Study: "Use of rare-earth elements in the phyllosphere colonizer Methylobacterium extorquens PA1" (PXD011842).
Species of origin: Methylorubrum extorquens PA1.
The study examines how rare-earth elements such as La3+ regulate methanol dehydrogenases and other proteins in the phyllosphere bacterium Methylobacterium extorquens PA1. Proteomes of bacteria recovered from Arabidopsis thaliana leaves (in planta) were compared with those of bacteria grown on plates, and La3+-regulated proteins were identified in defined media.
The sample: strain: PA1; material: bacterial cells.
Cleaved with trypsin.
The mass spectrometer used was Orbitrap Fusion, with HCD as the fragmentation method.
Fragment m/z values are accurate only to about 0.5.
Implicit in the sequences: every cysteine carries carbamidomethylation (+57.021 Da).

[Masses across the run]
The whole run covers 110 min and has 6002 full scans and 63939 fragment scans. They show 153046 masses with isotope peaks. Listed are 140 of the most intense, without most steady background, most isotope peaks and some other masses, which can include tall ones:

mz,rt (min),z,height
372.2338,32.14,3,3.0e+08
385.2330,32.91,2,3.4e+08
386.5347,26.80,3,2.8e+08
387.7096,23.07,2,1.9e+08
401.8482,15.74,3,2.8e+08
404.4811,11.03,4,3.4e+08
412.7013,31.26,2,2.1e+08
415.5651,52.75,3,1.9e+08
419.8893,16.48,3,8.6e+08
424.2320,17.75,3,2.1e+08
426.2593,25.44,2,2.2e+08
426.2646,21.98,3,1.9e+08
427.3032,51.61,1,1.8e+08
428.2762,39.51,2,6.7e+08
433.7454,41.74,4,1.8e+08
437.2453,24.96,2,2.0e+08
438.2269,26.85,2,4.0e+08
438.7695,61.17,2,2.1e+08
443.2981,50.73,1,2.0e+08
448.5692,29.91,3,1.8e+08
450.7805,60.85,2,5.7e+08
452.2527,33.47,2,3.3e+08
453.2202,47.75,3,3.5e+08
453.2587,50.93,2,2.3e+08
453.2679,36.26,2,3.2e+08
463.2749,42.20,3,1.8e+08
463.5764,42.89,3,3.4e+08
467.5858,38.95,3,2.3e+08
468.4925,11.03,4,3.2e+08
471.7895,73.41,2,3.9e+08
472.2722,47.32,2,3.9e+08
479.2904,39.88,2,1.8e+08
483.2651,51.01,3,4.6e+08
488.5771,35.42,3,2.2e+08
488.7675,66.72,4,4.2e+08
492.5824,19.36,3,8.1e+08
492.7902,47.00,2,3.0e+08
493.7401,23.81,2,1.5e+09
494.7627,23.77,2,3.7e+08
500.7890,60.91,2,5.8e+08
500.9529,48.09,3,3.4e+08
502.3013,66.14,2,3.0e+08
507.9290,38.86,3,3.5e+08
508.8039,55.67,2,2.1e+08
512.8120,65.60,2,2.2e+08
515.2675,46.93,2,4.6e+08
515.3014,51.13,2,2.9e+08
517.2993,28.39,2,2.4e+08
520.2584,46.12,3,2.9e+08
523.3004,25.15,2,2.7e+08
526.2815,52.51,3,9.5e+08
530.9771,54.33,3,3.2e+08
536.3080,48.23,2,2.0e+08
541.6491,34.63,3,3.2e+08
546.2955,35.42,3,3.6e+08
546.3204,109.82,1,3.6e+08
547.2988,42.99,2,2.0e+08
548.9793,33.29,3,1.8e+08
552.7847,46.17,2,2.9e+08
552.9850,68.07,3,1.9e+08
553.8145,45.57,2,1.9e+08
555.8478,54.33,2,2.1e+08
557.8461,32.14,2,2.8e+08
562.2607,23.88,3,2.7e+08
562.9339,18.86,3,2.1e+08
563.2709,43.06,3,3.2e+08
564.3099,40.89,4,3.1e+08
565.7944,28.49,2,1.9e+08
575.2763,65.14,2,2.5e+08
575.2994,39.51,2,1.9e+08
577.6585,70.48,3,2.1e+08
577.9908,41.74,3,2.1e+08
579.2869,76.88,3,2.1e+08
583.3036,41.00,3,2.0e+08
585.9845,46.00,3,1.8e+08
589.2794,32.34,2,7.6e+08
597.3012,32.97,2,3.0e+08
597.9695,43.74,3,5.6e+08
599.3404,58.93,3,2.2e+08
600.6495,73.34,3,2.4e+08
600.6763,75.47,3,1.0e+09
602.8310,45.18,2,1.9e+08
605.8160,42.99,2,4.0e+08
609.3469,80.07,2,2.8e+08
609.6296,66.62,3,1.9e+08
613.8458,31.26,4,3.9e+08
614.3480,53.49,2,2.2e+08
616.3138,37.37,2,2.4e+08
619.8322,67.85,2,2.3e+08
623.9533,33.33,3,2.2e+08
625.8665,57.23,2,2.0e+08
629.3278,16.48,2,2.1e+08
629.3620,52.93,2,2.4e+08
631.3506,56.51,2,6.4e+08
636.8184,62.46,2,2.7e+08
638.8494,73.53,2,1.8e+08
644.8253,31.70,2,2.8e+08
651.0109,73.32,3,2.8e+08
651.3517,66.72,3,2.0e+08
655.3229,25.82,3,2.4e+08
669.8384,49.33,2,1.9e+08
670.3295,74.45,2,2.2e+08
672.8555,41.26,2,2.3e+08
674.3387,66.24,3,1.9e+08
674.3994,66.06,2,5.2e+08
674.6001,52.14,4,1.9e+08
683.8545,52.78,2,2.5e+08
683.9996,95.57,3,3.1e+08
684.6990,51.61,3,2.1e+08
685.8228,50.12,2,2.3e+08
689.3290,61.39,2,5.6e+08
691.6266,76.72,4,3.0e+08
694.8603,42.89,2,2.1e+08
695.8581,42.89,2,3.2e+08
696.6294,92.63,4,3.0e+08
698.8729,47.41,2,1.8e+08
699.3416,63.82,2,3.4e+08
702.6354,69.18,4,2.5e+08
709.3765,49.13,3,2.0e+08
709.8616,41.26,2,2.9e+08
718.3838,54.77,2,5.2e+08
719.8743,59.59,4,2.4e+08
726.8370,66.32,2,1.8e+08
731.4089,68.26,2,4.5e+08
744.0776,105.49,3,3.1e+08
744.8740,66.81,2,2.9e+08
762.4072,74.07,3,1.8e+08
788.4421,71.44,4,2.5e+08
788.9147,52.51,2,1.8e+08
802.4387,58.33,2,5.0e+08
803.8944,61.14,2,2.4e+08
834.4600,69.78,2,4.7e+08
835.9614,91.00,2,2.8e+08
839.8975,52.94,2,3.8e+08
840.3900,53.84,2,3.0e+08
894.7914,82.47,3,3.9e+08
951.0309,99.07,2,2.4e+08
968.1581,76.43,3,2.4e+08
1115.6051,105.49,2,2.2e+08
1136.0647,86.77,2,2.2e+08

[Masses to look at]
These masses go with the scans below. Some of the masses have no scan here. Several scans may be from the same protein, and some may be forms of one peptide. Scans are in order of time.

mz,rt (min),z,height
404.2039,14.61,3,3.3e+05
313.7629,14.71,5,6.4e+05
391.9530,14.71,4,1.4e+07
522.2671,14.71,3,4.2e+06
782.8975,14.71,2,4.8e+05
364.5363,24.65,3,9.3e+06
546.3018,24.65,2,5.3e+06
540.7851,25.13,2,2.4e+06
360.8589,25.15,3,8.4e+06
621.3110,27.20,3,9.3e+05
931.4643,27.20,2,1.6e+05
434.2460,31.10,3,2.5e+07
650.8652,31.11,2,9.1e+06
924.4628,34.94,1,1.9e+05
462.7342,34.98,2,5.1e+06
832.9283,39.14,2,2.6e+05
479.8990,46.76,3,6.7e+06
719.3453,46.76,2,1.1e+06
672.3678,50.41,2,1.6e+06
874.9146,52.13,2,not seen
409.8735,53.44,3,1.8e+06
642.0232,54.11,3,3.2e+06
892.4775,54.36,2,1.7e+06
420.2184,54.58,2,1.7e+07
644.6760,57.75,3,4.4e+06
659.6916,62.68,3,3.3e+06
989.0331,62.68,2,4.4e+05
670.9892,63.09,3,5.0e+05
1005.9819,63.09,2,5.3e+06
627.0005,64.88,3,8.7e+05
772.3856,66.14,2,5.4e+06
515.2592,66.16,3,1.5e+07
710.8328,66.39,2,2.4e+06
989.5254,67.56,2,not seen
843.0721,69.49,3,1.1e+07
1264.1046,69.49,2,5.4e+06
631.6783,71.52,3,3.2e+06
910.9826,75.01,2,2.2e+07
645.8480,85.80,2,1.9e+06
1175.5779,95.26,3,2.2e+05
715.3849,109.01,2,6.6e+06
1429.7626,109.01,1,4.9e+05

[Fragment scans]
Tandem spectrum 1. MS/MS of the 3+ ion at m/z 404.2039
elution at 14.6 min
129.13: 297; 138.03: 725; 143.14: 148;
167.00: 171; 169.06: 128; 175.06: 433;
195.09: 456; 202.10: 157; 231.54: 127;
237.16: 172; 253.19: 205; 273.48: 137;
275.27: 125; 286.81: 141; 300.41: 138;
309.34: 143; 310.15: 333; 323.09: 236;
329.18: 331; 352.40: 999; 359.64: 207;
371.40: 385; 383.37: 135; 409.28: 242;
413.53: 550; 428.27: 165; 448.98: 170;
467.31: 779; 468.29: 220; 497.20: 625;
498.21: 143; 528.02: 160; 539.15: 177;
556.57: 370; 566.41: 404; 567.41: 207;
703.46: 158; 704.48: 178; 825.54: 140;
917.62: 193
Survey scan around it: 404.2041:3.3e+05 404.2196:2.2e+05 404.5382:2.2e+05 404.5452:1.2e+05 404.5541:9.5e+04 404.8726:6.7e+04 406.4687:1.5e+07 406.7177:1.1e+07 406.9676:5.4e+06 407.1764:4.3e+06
First choice: VGHDVHVYER (99%)
Source protein: Glutamate synthase subunit beta (KEC54_18005, A0AAX3WBY2, Methylorubrum extorquens)
Interpreted peaks: 352.40: y5²⁺ | 467.31: y3 | 175.06: y1 | 566.41: y4 | 371.40: y9³⁺ | 556.57: y9²⁺ | 129.13: a2 | 409.28: b4 | 323.09: b6²⁺ | 468.29: y3+i | 917.62: y7 | 528.02: y8²⁺ | 703.46: y5

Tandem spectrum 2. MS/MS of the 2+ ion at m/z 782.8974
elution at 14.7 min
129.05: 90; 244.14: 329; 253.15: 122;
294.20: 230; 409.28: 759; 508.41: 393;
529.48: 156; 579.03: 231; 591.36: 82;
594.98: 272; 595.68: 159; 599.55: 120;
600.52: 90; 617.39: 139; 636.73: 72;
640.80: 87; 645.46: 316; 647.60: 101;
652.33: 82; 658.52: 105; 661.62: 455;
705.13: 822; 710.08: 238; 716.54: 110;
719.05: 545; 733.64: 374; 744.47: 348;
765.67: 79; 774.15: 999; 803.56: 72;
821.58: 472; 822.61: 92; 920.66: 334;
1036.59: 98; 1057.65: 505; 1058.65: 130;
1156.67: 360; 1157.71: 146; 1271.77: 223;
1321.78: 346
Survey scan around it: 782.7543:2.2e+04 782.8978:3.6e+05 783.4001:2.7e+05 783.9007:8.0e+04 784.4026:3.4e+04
Compared with scan 1, this peptide measures about 354.19 Da heavier. Recurring here: that scan's b4. Moved by the same mass: scan 1's y1 to 529.48 (y4 here), y3 to 821.58 (y6 here), y4 to 920.66 (y7 here), y5 to 1057.65 (y8 here), y7 to 1271.77 (y10 here).
First choice: VGHDVHVYEREPK (99%)
Source protein: Glutamate synthase subunit beta (KEC54_18005, A0AAX3WBY2, Methylorubrum extorquens)
Interpreted peaks: 774.15: parent-H2O²⁺ | 705.13: y11²⁺ | 409.28: b4 | 1057.65: y8 | 821.58: y6 | 661.62: b11²⁺ | 508.41: b5 | 733.64: y12²⁺ | 1156.67: y9 | 744.47: b7 | 1321.78: b11 | 920.66: y7 | 244.14: y2 | 645.46: b6 | 710.08: b12²⁺ | 579.03: y9²⁺ | 294.20: b3 | 1271.77: y10 | 529.48: y4 | 1157.71: y9+i | 617.39: a6 | 1058.65: y8+i | 716.54: a7 | 658.52: y5 | 1036.59: b9 | 822.61: y6+i | 636.73: y10²⁺ | 803.56: y6-H2O

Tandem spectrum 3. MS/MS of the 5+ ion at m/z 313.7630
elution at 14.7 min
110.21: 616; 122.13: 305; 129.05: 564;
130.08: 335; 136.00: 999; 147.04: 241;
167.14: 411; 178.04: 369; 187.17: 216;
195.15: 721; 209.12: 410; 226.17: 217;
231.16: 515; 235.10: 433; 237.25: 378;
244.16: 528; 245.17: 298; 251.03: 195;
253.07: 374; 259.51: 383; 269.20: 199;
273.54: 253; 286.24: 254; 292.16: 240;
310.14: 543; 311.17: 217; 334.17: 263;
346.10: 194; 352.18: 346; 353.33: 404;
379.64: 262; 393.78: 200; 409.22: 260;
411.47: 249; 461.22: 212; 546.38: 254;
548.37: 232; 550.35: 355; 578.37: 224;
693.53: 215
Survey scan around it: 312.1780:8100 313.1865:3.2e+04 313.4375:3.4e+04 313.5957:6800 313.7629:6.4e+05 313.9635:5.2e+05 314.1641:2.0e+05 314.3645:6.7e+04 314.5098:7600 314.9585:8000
First choice: VGHDVHVYEREPK (99%)
Source protein: Glutamate synthase subunit beta (KEC54_18005, A0AAX3WBY2, Methylorubrum extorquens)
Interpreted peaks: 136.00: imm. Y | 110.21: imm. H | 129.05: a2 or y1-H2O | 310.14: parent-H2O⁵⁺ | 244.16: y2 | 353.33: y8³⁺ | 409.22: b4 | 411.47: y6²⁺ | 147.04: y1 | 226.17: y2-H2O | 187.17: y3²⁺ | 461.22: y7²⁺

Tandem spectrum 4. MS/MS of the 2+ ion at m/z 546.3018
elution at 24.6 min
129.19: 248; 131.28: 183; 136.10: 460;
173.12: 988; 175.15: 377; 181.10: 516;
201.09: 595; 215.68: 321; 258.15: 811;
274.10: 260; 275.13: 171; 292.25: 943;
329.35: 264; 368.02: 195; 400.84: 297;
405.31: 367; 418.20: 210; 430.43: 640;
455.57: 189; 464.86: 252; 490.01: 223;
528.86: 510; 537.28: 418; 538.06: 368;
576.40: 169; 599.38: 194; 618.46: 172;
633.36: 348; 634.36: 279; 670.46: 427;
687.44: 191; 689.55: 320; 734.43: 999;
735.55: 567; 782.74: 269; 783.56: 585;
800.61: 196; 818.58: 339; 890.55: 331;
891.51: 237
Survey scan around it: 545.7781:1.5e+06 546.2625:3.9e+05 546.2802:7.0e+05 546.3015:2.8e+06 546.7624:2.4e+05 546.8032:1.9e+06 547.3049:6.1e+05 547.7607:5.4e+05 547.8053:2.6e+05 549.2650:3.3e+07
First choice: YQLAADRVR (99%)
Source protein: Glutamate synthase subunit beta (KEC54_18005, A0AAX3WBY2, Methylorubrum extorquens)
Interpreted peaks: 292.25: b2 | 430.43: y3 | 537.28: parent-H2O²⁺ | 175.15: y1 | 405.31: b3 | 818.58: b7 | 400.84: y7²⁺ or b7-H2O²⁺ | 274.10: b2-H2O or y2 | 464.86: y8²⁺ | 800.61: y7 | 599.38: y5-NH3 | 687.44: y6

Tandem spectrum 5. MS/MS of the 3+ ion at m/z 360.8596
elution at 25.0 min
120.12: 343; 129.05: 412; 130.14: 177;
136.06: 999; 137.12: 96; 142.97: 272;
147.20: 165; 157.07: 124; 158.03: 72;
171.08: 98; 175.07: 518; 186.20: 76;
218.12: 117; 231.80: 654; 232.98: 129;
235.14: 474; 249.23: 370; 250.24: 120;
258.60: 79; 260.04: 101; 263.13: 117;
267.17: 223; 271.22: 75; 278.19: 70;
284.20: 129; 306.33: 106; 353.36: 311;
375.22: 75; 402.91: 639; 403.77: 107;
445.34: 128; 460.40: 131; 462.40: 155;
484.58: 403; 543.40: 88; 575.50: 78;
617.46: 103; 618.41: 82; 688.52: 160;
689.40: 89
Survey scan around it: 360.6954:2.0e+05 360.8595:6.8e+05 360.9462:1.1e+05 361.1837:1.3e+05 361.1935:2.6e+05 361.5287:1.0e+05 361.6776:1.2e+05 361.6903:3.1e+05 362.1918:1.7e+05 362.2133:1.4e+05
First choice: IYVAGDMRR (99%)
Source protein: Glutamate synthase subunit beta (KEC54_18005, A0AAX3WBY2, Methylorubrum extorquens)
Interpreted peaks: 136.06: imm. Y | 231.80: y3²⁺ | 402.91: y7²⁺ | 175.07: y1 | 484.58: y8²⁺ | 249.23: a2 | 353.36: y6²⁺ | 462.40: y3 | 157.07: y1-H2O

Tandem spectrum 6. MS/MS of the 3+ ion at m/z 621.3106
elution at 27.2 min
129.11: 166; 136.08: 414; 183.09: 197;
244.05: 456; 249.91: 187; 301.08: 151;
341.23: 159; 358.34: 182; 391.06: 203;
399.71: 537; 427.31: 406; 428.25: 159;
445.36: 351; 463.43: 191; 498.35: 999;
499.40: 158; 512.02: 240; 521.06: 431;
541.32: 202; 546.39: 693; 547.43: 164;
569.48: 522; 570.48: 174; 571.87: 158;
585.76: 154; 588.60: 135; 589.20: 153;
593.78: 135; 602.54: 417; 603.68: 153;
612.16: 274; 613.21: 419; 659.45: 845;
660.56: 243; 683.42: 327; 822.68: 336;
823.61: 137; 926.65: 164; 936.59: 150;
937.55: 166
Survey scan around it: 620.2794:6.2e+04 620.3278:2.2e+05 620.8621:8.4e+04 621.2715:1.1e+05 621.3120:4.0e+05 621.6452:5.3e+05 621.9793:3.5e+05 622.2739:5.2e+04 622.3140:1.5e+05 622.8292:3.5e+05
First choice: RGNVAANDQNYLTSNPK (99%)
Source protein: Glutamate synthase subunit beta (KEC54_18005, A0AAX3WBY2, Methylorubrum extorquens)
Interpreted peaks: 498.35: b5 | 659.45: y6 | 546.39: y5 | 399.71: b8²⁺ | 569.48: b6 | 244.05: y2 | 521.06: b10²⁺ | 602.54: b11²⁺ | 136.08: imm. Y | 427.31: b4 | 445.36: y4 | 822.68: y7 | 683.42: b7 | 660.56: y6+i | 512.02: b10-H2O²⁺ | 249.91: b5²⁺ | 358.34: y3 | 570.48: b6+i | 129.11: a1 or y1-H2O | 547.43: y5+i | 926.65: b9 | 341.23: y3-NH3 | 428.25: b4+i | 499.40: b5+i | 936.59: y8 | 823.61: y7+i

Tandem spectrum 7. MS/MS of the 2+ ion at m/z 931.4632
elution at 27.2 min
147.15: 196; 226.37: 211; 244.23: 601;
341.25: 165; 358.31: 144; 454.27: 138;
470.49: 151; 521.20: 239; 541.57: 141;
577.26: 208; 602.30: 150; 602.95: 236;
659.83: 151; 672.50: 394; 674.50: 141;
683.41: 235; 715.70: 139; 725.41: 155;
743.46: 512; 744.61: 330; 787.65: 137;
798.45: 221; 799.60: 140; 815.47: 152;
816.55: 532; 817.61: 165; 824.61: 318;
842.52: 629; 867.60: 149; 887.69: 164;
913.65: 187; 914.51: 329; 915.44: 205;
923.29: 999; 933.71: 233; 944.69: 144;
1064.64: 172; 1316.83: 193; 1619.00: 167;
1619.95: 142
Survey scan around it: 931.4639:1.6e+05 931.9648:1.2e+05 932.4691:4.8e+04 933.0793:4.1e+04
The same neutral mass as scan 6, at another charge and at about the same time. Recurring here: scan 6's b7, b11²⁺, y2 and y3.
First choice: RGNVAANDQNYLTSNPK (99%)
Source protein: Glutamate synthase subunit beta (KEC54_18005, A0AAX3WBY2, Methylorubrum extorquens)
Interpreted peaks: 244.23: y2 | 683.41: b7 | 798.45: b8 | 147.15: y1 | 1316.83: b12 | 1064.64: y9 | 341.25: y3-NH3 | 602.30: b11²⁺ | 358.31: y3 | 799.60: b8+i

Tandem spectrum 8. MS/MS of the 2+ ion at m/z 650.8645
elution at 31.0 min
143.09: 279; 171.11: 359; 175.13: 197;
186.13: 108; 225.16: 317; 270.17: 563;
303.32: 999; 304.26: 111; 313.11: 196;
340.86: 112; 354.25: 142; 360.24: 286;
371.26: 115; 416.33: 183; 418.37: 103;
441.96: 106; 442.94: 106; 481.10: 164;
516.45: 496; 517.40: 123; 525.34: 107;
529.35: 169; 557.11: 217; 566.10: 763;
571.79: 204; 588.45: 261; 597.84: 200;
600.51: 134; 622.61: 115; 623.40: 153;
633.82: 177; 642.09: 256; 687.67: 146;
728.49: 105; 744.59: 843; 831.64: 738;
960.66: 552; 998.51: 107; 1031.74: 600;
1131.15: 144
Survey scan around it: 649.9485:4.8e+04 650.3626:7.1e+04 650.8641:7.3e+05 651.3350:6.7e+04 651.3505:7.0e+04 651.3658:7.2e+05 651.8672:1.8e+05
First choice: GLVAESGVAVDKR (99%)
Source protein: Glutamate synthase subunit beta (KEC54_18005, A0AAX3WBY2, Methylorubrum extorquens)
Interpreted peaks: 303.32: y2 | 744.59: y7 | 566.10: y11²⁺ | 831.64: y8 | 1031.74: y10 | 270.17: b3 | 960.66: y9 | 516.45: y10²⁺ | 171.11: b2 | 143.09: a2 | 588.45: y5 | 642.09: parent-H2O²⁺ | 557.11: y11-H2O²⁺ or b6 | 175.13: y1 | 416.33: y8²⁺ | 529.35: a6 | 481.10: y9²⁺ | 687.67: y6 | 622.61: y12²⁺ | 998.51: b11 | 418.37: y3

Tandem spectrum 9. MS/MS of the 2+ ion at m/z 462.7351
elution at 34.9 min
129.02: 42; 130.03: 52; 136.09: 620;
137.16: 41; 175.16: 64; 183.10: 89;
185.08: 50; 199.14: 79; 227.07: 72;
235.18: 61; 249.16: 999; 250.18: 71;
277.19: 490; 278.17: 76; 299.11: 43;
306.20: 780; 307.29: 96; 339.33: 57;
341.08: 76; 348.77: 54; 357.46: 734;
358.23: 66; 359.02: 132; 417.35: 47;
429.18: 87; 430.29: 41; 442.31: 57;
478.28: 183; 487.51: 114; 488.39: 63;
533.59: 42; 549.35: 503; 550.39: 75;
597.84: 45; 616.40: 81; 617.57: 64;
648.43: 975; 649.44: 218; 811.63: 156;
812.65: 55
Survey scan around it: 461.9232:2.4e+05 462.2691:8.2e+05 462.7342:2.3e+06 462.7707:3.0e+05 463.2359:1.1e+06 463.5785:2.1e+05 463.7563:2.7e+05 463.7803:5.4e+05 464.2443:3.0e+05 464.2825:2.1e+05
First choice: IYVAGDMR (99%)
Source protein: Glutamate synthase subunit beta (KEC54_18005, A0AAX3WBY2, Methylorubrum extorquens)
Interpreted peaks: 249.16: a2 | 648.43: y6 | 306.20: y2 | 136.09: imm. Y | 549.35: y5 | 277.19: b2 | 649.44: y6+i | 478.28: y4 | 811.63: y7 | 429.18: b4-H2O | 550.39: y5+i | 175.16: y1 | 812.65: y7+i

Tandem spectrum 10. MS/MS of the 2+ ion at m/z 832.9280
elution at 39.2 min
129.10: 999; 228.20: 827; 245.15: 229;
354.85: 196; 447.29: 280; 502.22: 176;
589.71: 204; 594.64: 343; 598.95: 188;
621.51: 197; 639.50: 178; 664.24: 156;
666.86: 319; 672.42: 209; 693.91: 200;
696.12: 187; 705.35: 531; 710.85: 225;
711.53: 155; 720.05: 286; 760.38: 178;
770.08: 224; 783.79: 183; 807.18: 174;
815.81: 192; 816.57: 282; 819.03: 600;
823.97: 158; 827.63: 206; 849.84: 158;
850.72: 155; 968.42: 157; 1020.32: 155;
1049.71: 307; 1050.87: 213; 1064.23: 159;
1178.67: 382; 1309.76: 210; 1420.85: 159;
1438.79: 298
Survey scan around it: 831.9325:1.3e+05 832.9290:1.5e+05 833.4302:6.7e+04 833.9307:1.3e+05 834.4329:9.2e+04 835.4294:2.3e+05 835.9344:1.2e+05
First choice: VKQMEAEGVVFHYK (99%)
Source protein: Glutamate synthase subunit beta (KEC54_18005, A0AAX3WBY2, Methylorubrum extorquens)
Interpreted peaks: 129.10: y1-H2O | 228.20: b2 | 1178.67: y10 | 594.64: y4 | 1049.71: y9 | 816.57: b7 | 447.29: y3 | 1050.87: y9+i | 1309.76: y11 | 783.79: y13²⁺ | 1420.85: y12-NH3 | 823.97: parent-H2O²⁺

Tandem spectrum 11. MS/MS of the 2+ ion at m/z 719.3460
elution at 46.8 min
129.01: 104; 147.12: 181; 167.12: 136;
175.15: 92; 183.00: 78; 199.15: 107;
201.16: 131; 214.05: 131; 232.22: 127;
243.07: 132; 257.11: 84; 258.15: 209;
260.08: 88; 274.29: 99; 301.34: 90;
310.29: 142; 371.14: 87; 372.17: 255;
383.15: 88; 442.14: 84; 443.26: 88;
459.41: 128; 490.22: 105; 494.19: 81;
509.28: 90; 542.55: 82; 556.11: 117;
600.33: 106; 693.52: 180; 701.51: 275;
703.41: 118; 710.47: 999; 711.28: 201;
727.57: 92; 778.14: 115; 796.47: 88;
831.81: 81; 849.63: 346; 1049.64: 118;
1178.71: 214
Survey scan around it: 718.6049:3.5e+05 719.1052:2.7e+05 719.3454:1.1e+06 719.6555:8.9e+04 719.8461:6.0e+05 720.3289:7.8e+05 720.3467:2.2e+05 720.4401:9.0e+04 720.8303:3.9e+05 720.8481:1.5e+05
First choice: QMEAEGVVFHYK (99%)
Source protein: Glutamate synthase subunit beta (KEC54_18005, A0AAX3WBY2, Methylorubrum extorquens)
Interpreted peaks: 710.47: parent-H2O²⁺ | 849.63: y7 | 372.17: b3-NH3 | 1178.71: y10 | 147.12: y1 | 693.52: y5 | 310.29: y2 | 232.22: a2 | 1049.64: y9 | 260.08: b2 | 443.26: b4-NH3

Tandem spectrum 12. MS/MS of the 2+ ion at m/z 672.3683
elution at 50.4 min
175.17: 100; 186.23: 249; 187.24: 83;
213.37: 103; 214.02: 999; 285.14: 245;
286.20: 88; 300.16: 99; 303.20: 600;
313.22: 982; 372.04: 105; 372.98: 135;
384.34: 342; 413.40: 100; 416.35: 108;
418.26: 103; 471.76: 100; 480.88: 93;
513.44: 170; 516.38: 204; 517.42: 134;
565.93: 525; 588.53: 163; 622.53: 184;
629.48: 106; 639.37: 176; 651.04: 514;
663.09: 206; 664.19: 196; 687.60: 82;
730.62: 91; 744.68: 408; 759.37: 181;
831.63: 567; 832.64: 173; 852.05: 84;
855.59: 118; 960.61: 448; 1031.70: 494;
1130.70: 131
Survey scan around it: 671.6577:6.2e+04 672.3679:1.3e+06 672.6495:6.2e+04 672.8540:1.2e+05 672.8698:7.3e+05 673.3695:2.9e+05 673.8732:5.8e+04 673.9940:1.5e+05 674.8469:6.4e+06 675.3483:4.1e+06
Against scan 8, this peptide measures about 43.01 Da heavier. Recurring here: scan 8's y8, y8²⁺, y9, y9²⁺, y10, y10²⁺, y11²⁺ and y12²⁺. Shifted by that mass: scan 8's b2 to 214.02, b3 to 313.22.
First choice: [Carbamyl]-GLVAESGVAVDKR (90%)
Source protein: Glutamate synthase subunit beta (KEC54_18005, A0AAX3WBY2, Methylorubrum extorquens)
Interpreted peaks: 214.02: b2 | 313.22: b3 | 303.20: y2 | 831.63: y8 | 565.93: y11²⁺ | 1031.70: y10 | 960.61: y9 | 744.68: y7 | 384.34: b4 | 186.23: a2 | 285.14: a3 or y2-H2O | 516.38: y10²⁺ | 622.53: y12²⁺ | 639.37: b7-H2O | 832.64: y8+i | 513.44: b5 | 588.53: y5 | 372.98: y7²⁺ | 1130.70: y11 | 416.35: y8²⁺ | 629.48: a7 | 418.26: y3 | 175.17: y1 | 480.88: y9²⁺ | 687.60: y6

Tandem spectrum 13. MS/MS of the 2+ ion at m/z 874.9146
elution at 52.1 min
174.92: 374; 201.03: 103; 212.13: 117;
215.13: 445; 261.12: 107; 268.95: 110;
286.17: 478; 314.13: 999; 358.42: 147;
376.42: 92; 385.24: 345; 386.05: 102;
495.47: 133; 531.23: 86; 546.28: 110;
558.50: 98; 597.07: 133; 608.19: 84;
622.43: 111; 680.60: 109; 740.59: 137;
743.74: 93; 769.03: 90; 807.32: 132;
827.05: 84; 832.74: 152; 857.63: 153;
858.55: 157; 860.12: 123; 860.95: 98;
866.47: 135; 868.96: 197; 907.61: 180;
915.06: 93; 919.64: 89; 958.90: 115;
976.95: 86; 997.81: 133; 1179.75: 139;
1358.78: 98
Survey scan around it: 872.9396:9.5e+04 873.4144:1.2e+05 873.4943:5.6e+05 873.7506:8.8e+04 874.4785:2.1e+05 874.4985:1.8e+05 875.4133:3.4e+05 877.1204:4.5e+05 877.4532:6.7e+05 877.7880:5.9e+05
First choice: [Carbamyl]-GNVAANDQNYLTSNPK (40%)
Source protein: Glutamate synthase subunit beta (KEC54_18005, A0AAX3WBY2, Methylorubrum extorquens), if the peptide is right
Interpreted peaks: 314.13: b3 | 286.17: a3 | 215.13: b2 | 385.24: b4 | 358.42: y3 | 1179.75: y10 | 546.28: y5 | 386.05: b4+i

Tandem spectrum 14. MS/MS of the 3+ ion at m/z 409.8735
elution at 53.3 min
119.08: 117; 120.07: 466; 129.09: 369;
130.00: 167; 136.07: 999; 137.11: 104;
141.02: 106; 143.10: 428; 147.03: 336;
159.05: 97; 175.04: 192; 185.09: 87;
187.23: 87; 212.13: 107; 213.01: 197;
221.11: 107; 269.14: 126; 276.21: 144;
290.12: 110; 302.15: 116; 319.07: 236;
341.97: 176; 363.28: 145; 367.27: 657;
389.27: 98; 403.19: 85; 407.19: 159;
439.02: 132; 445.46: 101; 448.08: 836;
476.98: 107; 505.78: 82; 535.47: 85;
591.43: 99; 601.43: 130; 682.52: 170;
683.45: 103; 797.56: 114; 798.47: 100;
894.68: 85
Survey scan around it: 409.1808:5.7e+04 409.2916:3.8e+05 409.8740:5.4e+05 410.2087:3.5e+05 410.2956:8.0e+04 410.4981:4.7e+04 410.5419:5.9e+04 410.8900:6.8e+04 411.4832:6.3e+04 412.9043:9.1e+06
First choice: YGIPDFKMEK (99%)
Source protein: Glutamate synthase subunit beta (KEC54_18005, A0AAX3WBY2, Methylorubrum extorquens)
Interpreted peaks: 136.07: imm. Y | 448.08: y7²⁺ | 120.07: imm. F | 129.09: y1-H2O | 147.03: y1 | 341.97: y5²⁺ | 682.52: y5 | 407.19: y3 | 276.21: y2 | 797.56: y6 | 221.11: b2 | 476.98: b8²⁺ | 389.27: y3-H2O | 535.47: y4

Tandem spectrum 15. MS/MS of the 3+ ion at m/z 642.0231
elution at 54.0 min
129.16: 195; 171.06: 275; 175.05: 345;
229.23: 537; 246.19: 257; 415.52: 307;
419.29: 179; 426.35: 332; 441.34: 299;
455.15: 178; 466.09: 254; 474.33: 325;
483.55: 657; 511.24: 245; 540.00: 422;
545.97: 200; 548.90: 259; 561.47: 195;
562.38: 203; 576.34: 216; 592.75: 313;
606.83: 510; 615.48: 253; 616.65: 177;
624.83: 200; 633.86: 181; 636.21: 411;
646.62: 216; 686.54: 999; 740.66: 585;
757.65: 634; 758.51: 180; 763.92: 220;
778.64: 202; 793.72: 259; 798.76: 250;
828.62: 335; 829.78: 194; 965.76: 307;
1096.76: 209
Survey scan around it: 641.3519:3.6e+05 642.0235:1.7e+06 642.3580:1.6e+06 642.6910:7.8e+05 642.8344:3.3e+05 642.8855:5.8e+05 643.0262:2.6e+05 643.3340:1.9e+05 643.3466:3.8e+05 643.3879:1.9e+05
First choice: RVAVIGSGPAGMAAAQQLAR (99%)
Source protein: Glutamate synthase subunit beta (KEC54_18005, A0AAX3WBY2, Methylorubrum extorquens)
Interpreted peaks: 686.54: y6 | 483.55: b11²⁺ | 757.65: y7 | 740.66: b8 | 540.00: b12-H2O²⁺ | 636.21: parent-H2O³⁺ | 175.05: y1 | 828.62: y8 | 426.35: b4 | 592.75: y12²⁺ | 965.76: b11 | 548.90: b12²⁺ | 246.19: y2 | 615.48: y5 | 646.62: b15-H2O²⁺ | 1096.76: b12 | 829.78: y8+i | 758.51: y7+i | 419.29: b9²⁺ | 455.15: b10²⁺

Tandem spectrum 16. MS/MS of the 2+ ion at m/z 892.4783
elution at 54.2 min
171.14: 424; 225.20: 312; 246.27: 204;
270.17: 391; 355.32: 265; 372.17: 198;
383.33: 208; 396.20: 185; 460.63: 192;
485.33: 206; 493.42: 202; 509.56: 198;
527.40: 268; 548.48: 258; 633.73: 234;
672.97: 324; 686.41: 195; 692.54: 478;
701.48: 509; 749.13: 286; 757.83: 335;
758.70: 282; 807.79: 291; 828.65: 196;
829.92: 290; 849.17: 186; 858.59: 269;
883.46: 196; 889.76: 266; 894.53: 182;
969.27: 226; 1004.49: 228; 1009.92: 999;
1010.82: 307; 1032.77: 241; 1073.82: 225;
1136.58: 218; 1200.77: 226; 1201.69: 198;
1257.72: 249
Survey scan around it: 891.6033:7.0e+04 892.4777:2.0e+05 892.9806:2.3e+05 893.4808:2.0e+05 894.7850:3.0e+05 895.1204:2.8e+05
Compared with scan 15, the neutral mass is about 140.11 Da lighter. Shared peaks include scan 15's y2, y6 and y8.
First choice: VAVIGSGPAGM[Oxidation]AAAQQLAR (99%)
Source protein: Glutamate synthase subunit beta (KEC54_18005, A0AAX3WBY2, Methylorubrum extorquens)
Interpreted peaks: 701.48: y15²⁺ | 692.54: y15-H2O²⁺ | 171.14: b2 | 270.17: b3 | 757.83: y16²⁺ or y7 | 672.97: y14²⁺ | 807.79: y17²⁺ | 749.13: y16-H2O²⁺ | 527.40: b6 | 355.32: a4 | 1257.72: y13 | 1032.77: y10 | 1200.77: y12 | 383.33: b4 | 246.27: y2 | 509.56: b6-H2O | 1201.69: y12+i | 828.65: y8 | 883.46: parent-H2O²⁺ | 686.41: y6

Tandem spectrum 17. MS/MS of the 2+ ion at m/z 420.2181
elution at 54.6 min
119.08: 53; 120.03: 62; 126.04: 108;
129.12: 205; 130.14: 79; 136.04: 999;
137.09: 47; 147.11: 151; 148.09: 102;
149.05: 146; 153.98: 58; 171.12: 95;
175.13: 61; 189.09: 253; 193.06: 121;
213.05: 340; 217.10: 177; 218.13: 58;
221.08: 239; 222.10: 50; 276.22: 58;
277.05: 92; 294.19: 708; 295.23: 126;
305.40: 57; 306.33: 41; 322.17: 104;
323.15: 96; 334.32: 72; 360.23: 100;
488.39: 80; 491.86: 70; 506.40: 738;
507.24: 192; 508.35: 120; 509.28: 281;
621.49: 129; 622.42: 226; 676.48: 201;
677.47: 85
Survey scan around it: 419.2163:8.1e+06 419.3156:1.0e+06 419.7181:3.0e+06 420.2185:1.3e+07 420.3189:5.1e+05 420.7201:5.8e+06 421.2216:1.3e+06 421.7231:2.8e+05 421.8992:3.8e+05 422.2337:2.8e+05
Against scan 14, the neutral mass is about 388.18 Da lighter. Recurring here: scan 14's b2 and y1. Shifted by that mass: scan 14's y5 to 294.19 (y2 here).
First choice: YGIPDFK (95%)
Source protein: Glutamate synthase subunit beta (KEC54_18005, A0AAX3WBY2, Methylorubrum extorquens)
Interpreted peaks: 506.40: y4 | 294.19: y2 | 221.08: b2 | 129.12: y1-H2O | 676.48: y6 | 507.24: y4+i | 147.11: y1 | 193.06: a2 | 677.47: y6+i | 334.32: b3 | 120.03: imm. F | 276.22: y2-H2O

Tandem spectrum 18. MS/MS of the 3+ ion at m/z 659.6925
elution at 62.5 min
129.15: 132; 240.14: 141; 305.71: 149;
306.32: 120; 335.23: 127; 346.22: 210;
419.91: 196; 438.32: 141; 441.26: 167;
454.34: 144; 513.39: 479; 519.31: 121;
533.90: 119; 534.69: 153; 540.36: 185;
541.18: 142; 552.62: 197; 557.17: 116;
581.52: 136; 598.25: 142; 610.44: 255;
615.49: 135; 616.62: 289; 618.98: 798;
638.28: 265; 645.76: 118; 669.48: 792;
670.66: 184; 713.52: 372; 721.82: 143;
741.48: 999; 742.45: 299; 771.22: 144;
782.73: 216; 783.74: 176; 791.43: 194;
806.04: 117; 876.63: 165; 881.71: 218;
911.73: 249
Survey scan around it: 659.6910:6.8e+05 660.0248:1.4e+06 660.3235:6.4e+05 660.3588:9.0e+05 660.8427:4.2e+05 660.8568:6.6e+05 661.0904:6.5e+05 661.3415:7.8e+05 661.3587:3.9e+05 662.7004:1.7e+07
First choice: RVGAEPMPGNGELPILAAGK (90%)
Source protein: Glutamate synthase subunit beta (KEC54_18005, A0AAX3WBY2, Methylorubrum extorquens)
Interpreted peaks: 741.48: b7 | 618.98: y13²⁺ | 669.48: y7 | 513.39: b5 | 713.52: a7 | 742.45: b7+i | 610.44: b6 | 911.73: y9 | 782.73: y8 | 346.22: y4 | 419.91: b8²⁺ | 670.66: y7+i | 305.71: b6²⁺ | 598.25: b12²⁺ | 533.90: b11²⁺

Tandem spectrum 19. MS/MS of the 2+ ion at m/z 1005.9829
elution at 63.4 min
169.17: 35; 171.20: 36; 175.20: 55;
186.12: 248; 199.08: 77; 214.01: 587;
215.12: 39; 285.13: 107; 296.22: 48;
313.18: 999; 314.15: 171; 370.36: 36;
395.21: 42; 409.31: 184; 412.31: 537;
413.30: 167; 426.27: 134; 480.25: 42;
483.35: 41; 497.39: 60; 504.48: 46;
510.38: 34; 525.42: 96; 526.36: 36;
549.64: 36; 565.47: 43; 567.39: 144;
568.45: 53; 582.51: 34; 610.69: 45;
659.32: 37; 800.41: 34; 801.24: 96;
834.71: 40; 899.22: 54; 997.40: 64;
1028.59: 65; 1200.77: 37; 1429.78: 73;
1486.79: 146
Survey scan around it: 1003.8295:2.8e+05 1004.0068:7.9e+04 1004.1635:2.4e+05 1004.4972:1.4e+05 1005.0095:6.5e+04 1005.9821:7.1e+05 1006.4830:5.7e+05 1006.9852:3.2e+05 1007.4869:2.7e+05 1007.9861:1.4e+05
First choice: NVVVIGGGDTASDCVGTSFR (99%)
Source protein: Glutamate synthase subunit beta (KEC54_18005, A0AAX3WBY2, Methylorubrum extorquens)
Interpreted peaks: 313.18: b3 | 214.01: b2 | 412.31: b4 | 186.12: a2 | 409.31: y3 | 413.30: b4+i | 1486.79: y15 | 567.39: y5 | 285.13: a3 | 525.42: b5 | 1429.78: y14 | 1028.59: y9 | 497.39: a5 | 175.20: y1 | 568.45: y5+i | 296.22: b3-NH3 | 565.47: b6-NH3 | 395.21: b4-NH3 | 526.36: b5+i | 510.38: y4 | 582.51: b6 | 800.41: y16²⁺

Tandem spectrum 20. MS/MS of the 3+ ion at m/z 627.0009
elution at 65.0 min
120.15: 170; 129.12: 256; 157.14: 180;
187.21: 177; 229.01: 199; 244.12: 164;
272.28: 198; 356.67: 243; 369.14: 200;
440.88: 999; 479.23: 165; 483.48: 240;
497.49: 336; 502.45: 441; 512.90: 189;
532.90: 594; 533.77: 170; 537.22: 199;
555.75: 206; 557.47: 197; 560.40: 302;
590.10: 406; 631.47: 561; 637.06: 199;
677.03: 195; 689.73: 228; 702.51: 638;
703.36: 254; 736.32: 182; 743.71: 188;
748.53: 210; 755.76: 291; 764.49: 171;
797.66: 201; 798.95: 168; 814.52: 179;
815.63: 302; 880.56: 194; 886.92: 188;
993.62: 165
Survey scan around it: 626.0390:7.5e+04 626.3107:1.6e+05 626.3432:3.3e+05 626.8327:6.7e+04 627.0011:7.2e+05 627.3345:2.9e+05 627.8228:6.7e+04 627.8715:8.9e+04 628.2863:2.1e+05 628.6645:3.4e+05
First choice: RPGGPETGGALALAEVMPR (90%)
Source protein: DUF58 domain-containing protein (TK0001_4550, A0A2N9AUZ2, Methylorubrum extorquens)
Interpreted peaks: 440.88: b10²⁺ | 702.51: y6 | 532.90: b12²⁺ | 631.47: y5 | 502.45: y4 | 497.49: b11²⁺ | 815.63: y7 | 703.36: y6+i | 689.73: b15²⁺ | 797.66: y7-H2O | 272.28: y2 | 880.56: b10 | 157.14: y1-H2O | 993.62: b11

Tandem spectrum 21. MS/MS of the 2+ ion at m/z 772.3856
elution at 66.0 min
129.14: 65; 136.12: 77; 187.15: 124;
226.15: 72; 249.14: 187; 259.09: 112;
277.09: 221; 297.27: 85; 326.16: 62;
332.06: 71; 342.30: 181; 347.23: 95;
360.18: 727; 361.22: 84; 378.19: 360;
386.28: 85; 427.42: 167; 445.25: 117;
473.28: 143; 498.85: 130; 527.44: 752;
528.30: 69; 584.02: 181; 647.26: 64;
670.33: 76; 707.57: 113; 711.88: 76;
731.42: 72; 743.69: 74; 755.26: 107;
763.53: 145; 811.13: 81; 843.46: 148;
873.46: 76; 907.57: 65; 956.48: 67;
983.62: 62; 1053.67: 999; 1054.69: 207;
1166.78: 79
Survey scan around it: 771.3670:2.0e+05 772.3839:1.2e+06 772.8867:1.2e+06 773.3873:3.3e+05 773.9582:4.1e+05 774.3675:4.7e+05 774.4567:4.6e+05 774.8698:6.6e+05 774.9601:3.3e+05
First choice: EFTLPLDEHDLSK (99%)
Source protein: Glutamate synthase subunit beta (KEC54_18005, A0AAX3WBY2, Methylorubrum extorquens)
Interpreted peaks: 1053.67: y9 | 527.44: y9²⁺ | 360.18: b3-H2O | 378.19: b3 | 277.09: b2 | 1054.69: y9+i | 249.14: a2 | 584.02: y10²⁺ | 843.46: y7 | 763.53: parent-H2O²⁺ | 473.28: b4-H2O | 445.25: y4-NH3 | 259.09: b2-H2O | 347.23: y3 | 361.22: b3-H2O+i | 1166.78: y10 | 956.48: y8 | 129.14: y1-H2O

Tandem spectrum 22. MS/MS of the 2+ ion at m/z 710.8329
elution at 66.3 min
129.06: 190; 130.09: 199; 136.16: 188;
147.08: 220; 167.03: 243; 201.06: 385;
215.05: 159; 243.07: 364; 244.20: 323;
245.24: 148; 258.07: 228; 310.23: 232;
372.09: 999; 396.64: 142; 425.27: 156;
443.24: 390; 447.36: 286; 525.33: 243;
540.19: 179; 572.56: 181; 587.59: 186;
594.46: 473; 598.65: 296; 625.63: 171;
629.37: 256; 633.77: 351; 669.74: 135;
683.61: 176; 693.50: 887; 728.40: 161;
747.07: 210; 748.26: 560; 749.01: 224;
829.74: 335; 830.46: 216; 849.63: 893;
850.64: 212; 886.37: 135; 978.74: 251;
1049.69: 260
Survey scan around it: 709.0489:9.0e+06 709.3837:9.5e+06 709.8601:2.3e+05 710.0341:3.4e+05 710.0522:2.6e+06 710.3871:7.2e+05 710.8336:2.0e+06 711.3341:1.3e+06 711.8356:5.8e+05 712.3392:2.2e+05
Against scan 11, this peptide measures about 17.03 Da lighter. Shared peaks include scan 11's y1, y2, y5, y7 and y9. Moved by the same mass: that scan's b2 to 243.07.
First choice: [Gln->pyro-Glu]-QMEAEGVVFHYK (99%)
Source protein: Glutamate synthase subunit beta (KEC54_18005, A0AAX3WBY2, Methylorubrum extorquens)
Interpreted peaks: 372.09: b3 | 849.63: y7 | 693.50: y5 | 594.46: y4 | 443.24: b4 | 243.07: b2 | 447.36: y3 | 1049.69: y9 | 629.37: b6 | 978.74: y8 | 525.33: y9²⁺ | 310.23: y2 | 147.08: y1 | 850.64: y7+i | 136.16: imm. Y | 728.40: b7 | 425.27: b4-H2O

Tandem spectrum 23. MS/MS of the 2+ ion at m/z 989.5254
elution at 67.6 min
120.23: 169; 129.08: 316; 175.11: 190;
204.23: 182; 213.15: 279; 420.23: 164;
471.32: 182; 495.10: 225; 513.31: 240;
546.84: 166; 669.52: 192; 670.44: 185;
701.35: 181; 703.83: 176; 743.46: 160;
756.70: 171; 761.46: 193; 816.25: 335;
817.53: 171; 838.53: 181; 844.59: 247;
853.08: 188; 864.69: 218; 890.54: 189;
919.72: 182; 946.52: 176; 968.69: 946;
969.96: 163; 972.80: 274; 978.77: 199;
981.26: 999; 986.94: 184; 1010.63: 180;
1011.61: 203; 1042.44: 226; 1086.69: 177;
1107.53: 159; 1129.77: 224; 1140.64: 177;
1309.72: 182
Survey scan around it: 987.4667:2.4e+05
First choice: RVGAEPMPGN[Deamidated]GELPILAAGK (60%)
Source protein: Glutamate synthase subunit beta (KEC54_18005, A0AAX3WBY2, Methylorubrum extorquens), if the peptide is right
Interpreted peaks: 968.69: y10 | 129.08: a1 or y1-H2O | 513.31: b5 | 669.52: y7 | 204.23: y2 | 1309.72: b13 | 838.53: b8 | 1010.63: b10 | 1140.64: y12

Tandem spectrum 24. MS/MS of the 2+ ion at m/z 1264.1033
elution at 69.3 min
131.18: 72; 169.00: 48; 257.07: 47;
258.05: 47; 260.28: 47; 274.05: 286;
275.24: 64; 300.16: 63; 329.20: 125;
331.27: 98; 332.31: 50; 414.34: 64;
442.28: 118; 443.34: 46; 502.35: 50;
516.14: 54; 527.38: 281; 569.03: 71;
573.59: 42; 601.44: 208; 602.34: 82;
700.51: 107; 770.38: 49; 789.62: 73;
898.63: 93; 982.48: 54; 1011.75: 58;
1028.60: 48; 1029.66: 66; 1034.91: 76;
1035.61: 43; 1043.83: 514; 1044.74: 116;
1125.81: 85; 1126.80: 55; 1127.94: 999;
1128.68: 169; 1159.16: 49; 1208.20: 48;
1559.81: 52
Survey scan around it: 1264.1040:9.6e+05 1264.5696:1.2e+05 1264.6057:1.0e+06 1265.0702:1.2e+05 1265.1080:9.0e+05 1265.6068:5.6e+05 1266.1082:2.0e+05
First choice: ICPAPCEEACTLNLENQPVAIK (90%)
Source protein: Glutamate synthase subunit beta (KEC54_18005, A0AAX3WBY2, Methylorubrum extorquens)
Interpreted peaks: 1127.94: y20²⁺ | 1043.83: y18²⁺ | 274.05: b2 | 527.38: y5 | 442.28: b4 | 331.27: y3 | 898.63: y8 | 1125.81: y10 | 414.34: a4 | 1011.75: y9 | 1126.80: y10+i | 1028.60: b9 | 260.28: y2 | 443.34: b4+i

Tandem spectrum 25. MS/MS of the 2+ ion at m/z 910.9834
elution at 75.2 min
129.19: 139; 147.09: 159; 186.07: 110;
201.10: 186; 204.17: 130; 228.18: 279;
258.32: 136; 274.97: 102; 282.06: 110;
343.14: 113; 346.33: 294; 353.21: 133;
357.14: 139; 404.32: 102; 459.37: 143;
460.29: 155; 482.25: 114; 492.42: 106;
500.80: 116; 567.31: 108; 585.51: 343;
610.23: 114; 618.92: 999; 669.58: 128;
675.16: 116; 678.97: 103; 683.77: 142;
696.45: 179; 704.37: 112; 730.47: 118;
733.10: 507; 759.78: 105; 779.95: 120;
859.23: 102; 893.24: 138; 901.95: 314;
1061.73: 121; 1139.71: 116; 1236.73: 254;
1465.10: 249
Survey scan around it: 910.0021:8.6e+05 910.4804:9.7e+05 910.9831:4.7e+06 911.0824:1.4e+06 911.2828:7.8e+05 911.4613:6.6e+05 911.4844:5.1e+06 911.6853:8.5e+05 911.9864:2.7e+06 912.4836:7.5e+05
Compared with scan 18, the neutral mass is about 156.10 Da lighter. Recurring here: that scan's y4, y7 and y13²⁺. Moved by the same mass: scan 18's b5 to 357.14 (b4 here), b7 to 585.51 (b6 here).
First choice: VGAEPMPGNGELPILAAGK (99%)
Source protein: Glutamate synthase subunit beta (KEC54_18005, A0AAX3WBY2, Methylorubrum extorquens)
Interpreted peaks: 618.92: y13²⁺ | 733.10: y15²⁺ | 585.51: b6 | 901.95: parent-H2O²⁺ | 346.33: y4 | 228.18: b3 | 1236.73: y13 | 147.09: y1 | 459.37: y5 | 129.19: a2 or y1-H2O | 357.14: b4 | 258.32: y3-NH3 | 204.17: y2 | 669.58: y7 | 1139.71: y12 | 186.07: y2-H2O | 567.31: b6-H2O

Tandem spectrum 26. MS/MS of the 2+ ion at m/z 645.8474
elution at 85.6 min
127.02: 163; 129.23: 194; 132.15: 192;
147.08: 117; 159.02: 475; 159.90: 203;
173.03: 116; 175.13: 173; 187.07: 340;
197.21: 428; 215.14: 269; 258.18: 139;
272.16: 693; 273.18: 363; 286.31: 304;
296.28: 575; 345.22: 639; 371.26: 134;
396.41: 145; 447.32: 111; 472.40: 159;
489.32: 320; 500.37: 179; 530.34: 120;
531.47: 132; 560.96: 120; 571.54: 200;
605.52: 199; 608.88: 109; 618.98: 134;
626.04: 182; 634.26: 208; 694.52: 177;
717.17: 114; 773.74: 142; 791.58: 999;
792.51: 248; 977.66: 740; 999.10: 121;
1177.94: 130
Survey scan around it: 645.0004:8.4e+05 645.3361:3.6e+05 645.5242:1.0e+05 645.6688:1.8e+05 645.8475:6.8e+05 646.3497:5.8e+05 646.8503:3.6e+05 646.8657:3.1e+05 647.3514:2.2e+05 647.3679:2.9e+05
First choice: LTVWPYWPTK (99%)
Source protein: Glutamate synthase subunit beta (KEC54_18005, A0AAX3WBY2, Methylorubrum extorquens)
Interpreted peaks: 791.58: y6 | 977.66: y7 | 345.22: y3 | 296.28: b3-H2O | 159.02: imm. W | 197.21: b2-H2O | 187.07: a2 | 489.32: y7²⁺ | 286.31: a3 | 215.14: b2 | 792.51: y6+i | 129.23: y1-H2O | 500.37: b4 | 694.52: y5 | 472.40: a4 | 396.41: y6²⁺ | 531.47: y4 | 1177.94: y9 | 147.08: y1

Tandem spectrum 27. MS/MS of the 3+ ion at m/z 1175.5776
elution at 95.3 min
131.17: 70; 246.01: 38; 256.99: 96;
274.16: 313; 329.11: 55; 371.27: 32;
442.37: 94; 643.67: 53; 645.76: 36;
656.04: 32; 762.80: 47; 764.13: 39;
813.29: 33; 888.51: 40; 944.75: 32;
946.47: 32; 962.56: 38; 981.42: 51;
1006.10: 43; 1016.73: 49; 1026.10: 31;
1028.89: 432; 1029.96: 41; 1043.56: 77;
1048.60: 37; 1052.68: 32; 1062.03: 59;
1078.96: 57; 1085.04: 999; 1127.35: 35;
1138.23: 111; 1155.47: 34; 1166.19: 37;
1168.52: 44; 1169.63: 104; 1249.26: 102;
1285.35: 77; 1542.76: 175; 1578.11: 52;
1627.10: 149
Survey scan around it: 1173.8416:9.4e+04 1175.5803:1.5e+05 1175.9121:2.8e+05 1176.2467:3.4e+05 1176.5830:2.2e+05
Relative to scan 24, the neutral mass is about 997.52 Da heavier. Shared peaks include that scan's b2 and b4. Moved by the same mass, divided by the ion's charge: scan 24's y18²⁺ to 1542.76 (y27²⁺ here).
First choice: ICPAPCEEACTLNLENQPVAIKTIEQAIADR (90%)
Source protein: Glutamate synthase subunit beta (KEC54_18005, A0AAX3WBY2, Methylorubrum extorquens)
Interpreted peaks: 1085.04: y29³⁺ | 1028.89: y27³⁺ | 274.16: b2 | 1542.76: y27²⁺ | 1138.23: y30³⁺ | 1169.63: y21²⁺ | 1249.26: y22²⁺ | 442.37: b4 | 1578.11: y28²⁺ | 1016.73: y9 | 371.27: b3

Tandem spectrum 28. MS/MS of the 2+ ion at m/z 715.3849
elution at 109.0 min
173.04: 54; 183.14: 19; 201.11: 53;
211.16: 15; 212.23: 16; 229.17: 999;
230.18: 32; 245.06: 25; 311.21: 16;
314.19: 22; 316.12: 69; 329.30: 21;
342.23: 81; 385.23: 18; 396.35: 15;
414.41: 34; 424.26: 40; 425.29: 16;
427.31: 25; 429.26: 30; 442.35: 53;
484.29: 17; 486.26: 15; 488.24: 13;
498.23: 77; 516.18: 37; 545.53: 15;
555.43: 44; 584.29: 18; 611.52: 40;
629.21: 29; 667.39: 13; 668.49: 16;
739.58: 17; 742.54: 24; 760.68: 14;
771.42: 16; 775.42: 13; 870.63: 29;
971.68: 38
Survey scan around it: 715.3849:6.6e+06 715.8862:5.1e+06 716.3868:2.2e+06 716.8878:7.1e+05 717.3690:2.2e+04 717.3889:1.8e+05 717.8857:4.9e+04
First choice: SIDEALMGATVLPL (99%)
Source protein: Glutamate synthase subunit beta (KEC54_18005, A0AAX3WBY2, Methylorubrum extorquens)
Interpreted peaks: 229.17: y2 | 342.23: y3 | 498.23: b5-H2O | 316.12: b3 | 173.04: a2 | 201.11: b2 | 424.26: y4-NH3 | 516.18: b5 | 629.21: b6 | 427.31: b4-H2O | 425.29: y4-NH3+i

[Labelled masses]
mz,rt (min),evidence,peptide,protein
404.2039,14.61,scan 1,VGHDVHVYER,Glutamate synthase subunit beta (A0AAX3WBY2)
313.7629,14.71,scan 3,VGHDVHVYEREPK,Glutamate synthase subunit beta (A0AAX3WBY2)
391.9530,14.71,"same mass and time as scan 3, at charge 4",VGHDVHVYEREPK,Glutamate synthase subunit beta (A0AAX3WBY2)
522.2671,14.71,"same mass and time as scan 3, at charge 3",VGHDVHVYEREPK,Glutamate synthase subunit beta (A0AAX3WBY2)
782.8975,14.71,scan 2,VGHDVHVYEREPK,Glutamate synthase subunit beta (A0AAX3WBY2)
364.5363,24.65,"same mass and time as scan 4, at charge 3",YQLAADRVR,Glutamate synthase subunit beta (A0AAX3WBY2)
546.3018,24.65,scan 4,YQLAADRVR,Glutamate synthase subunit beta (A0AAX3WBY2)
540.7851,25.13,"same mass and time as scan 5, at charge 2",IYVAGDMRR,Glutamate synthase subunit beta (A0AAX3WBY2)
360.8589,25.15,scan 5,IYVAGDMRR,Glutamate synthase subunit beta (A0AAX3WBY2)
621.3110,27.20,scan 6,RGNVAANDQNYLTSNPK,Glutamate synthase subunit beta (A0AAX3WBY2)
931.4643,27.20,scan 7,RGNVAANDQNYLTSNPK,Glutamate synthase subunit beta (A0AAX3WBY2)
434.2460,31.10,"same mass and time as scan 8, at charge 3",GLVAESGVAVDKR,Glutamate synthase subunit beta (A0AAX3WBY2)
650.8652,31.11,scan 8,GLVAESGVAVDKR,Glutamate synthase subunit beta (A0AAX3WBY2)
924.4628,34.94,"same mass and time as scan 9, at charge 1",IYVAGDMR,Glutamate synthase subunit beta (A0AAX3WBY2)
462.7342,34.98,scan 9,IYVAGDMR,Glutamate synthase subunit beta (A0AAX3WBY2)
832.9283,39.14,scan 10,VKQMEAEGVVFHYK,Glutamate synthase subunit beta (A0AAX3WBY2)
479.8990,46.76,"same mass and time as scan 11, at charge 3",QMEAEGVVFHYK,Glutamate synthase subunit beta (A0AAX3WBY2)
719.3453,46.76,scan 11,QMEAEGVVFHYK,Glutamate synthase subunit beta (A0AAX3WBY2)
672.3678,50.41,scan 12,[Carbamyl]-GLVAESGVAVDKR,Glutamate synthase subunit beta (A0AAX3WBY2)
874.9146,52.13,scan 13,[Carbamyl]-GNVAANDQNYLTSNPK (only a guess),"Glutamate synthase subunit beta (A0AAX3WBY2), if the peptide is right"
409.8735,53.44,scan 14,YGIPDFKMEK,Glutamate synthase subunit beta (A0AAX3WBY2)
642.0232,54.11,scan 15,RVAVIGSGPAGMAAAQQLAR,Glutamate synthase subunit beta (A0AAX3WBY2)
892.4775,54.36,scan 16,VAVIGSGPAGM[Oxidation]AAAQQLAR,Glutamate synthase subunit beta (A0AAX3WBY2)
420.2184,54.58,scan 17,YGIPDFK,Glutamate synthase subunit beta (A0AAX3WBY2)
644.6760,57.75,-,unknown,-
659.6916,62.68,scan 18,RVGAEPMPGNGELPILAAGK,Glutamate synthase subunit beta (A0AAX3WBY2)
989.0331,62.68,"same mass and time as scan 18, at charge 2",RVGAEPMPGNGELPILAAGK,Glutamate synthase subunit beta (A0AAX3WBY2)
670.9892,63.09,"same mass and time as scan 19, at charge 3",NVVVIGGGDTASDCVGTSFR,Glutamate synthase subunit beta (A0AAX3WBY2)
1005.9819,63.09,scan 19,NVVVIGGGDTASDCVGTSFR,Glutamate synthase subunit beta (A0AAX3WBY2)
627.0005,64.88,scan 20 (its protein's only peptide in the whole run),RPGGPETGGALALAEVMPR,DUF58 domain-containing protein (A0A2N9AUZ2) (rests on one peptide)
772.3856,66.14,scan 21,EFTLPLDEHDLSK,Glutamate synthase subunit beta (A0AAX3WBY2)
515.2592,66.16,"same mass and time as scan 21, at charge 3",EFTLPLDEHDLSK,Glutamate synthase subunit beta (A0AAX3WBY2)
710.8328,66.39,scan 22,[Gln->pyro-Glu]-QMEAEGVVFHYK,Glutamate synthase subunit beta (A0AAX3WBY2)
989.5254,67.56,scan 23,RVGAEPMPGN[Deamidated]GELPILAAGK (uncertain),"Glutamate synthase subunit beta (A0AAX3WBY2), if the peptide is right"
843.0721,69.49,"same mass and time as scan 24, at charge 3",ICPAPCEEACTLNLENQPVAIK,Glutamate synthase subunit beta (A0AAX3WBY2)
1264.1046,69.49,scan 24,ICPAPCEEACTLNLENQPVAIK,Glutamate synthase subunit beta (A0AAX3WBY2)
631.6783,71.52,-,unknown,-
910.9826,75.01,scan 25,VGAEPMPGNGELPILAAGK,Glutamate synthase subunit beta (A0AAX3WBY2)
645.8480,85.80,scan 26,LTVWPYWPTK,Glutamate synthase subunit beta (A0AAX3WBY2)
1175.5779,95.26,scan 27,ICPAPCEEACTLNLENQPVAIKTIEQAIADR,Glutamate synthase subunit beta (A0AAX3WBY2)
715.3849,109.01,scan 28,SIDEALMGATVLPL,Glutamate synthase subunit beta (A0AAX3WBY2)
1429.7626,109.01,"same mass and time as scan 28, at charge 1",SIDEALMGATVLPL,Glutamate synthase subunit beta (A0AAX3WBY2)

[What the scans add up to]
- Scans 1, 2, 3, 4, 5, 6, 7, 8, 9, 10, 11, 12, 14, 15, 16, 17, 18, 19, 21, 22, 24, 25, 26, 27 and 28: 21 peptides of Glutamate synthase subunit beta (KEC54_18005, A0AAX3WBY2, Methylorubrum extorquens). These scans cover residues 17-25, 29-41, 98-128, 147-179, 186-195, 202-215, 269-308, 330-339, 409-446 and 464-477 of its 477 residues. Scans 13 and 23 may belong here too.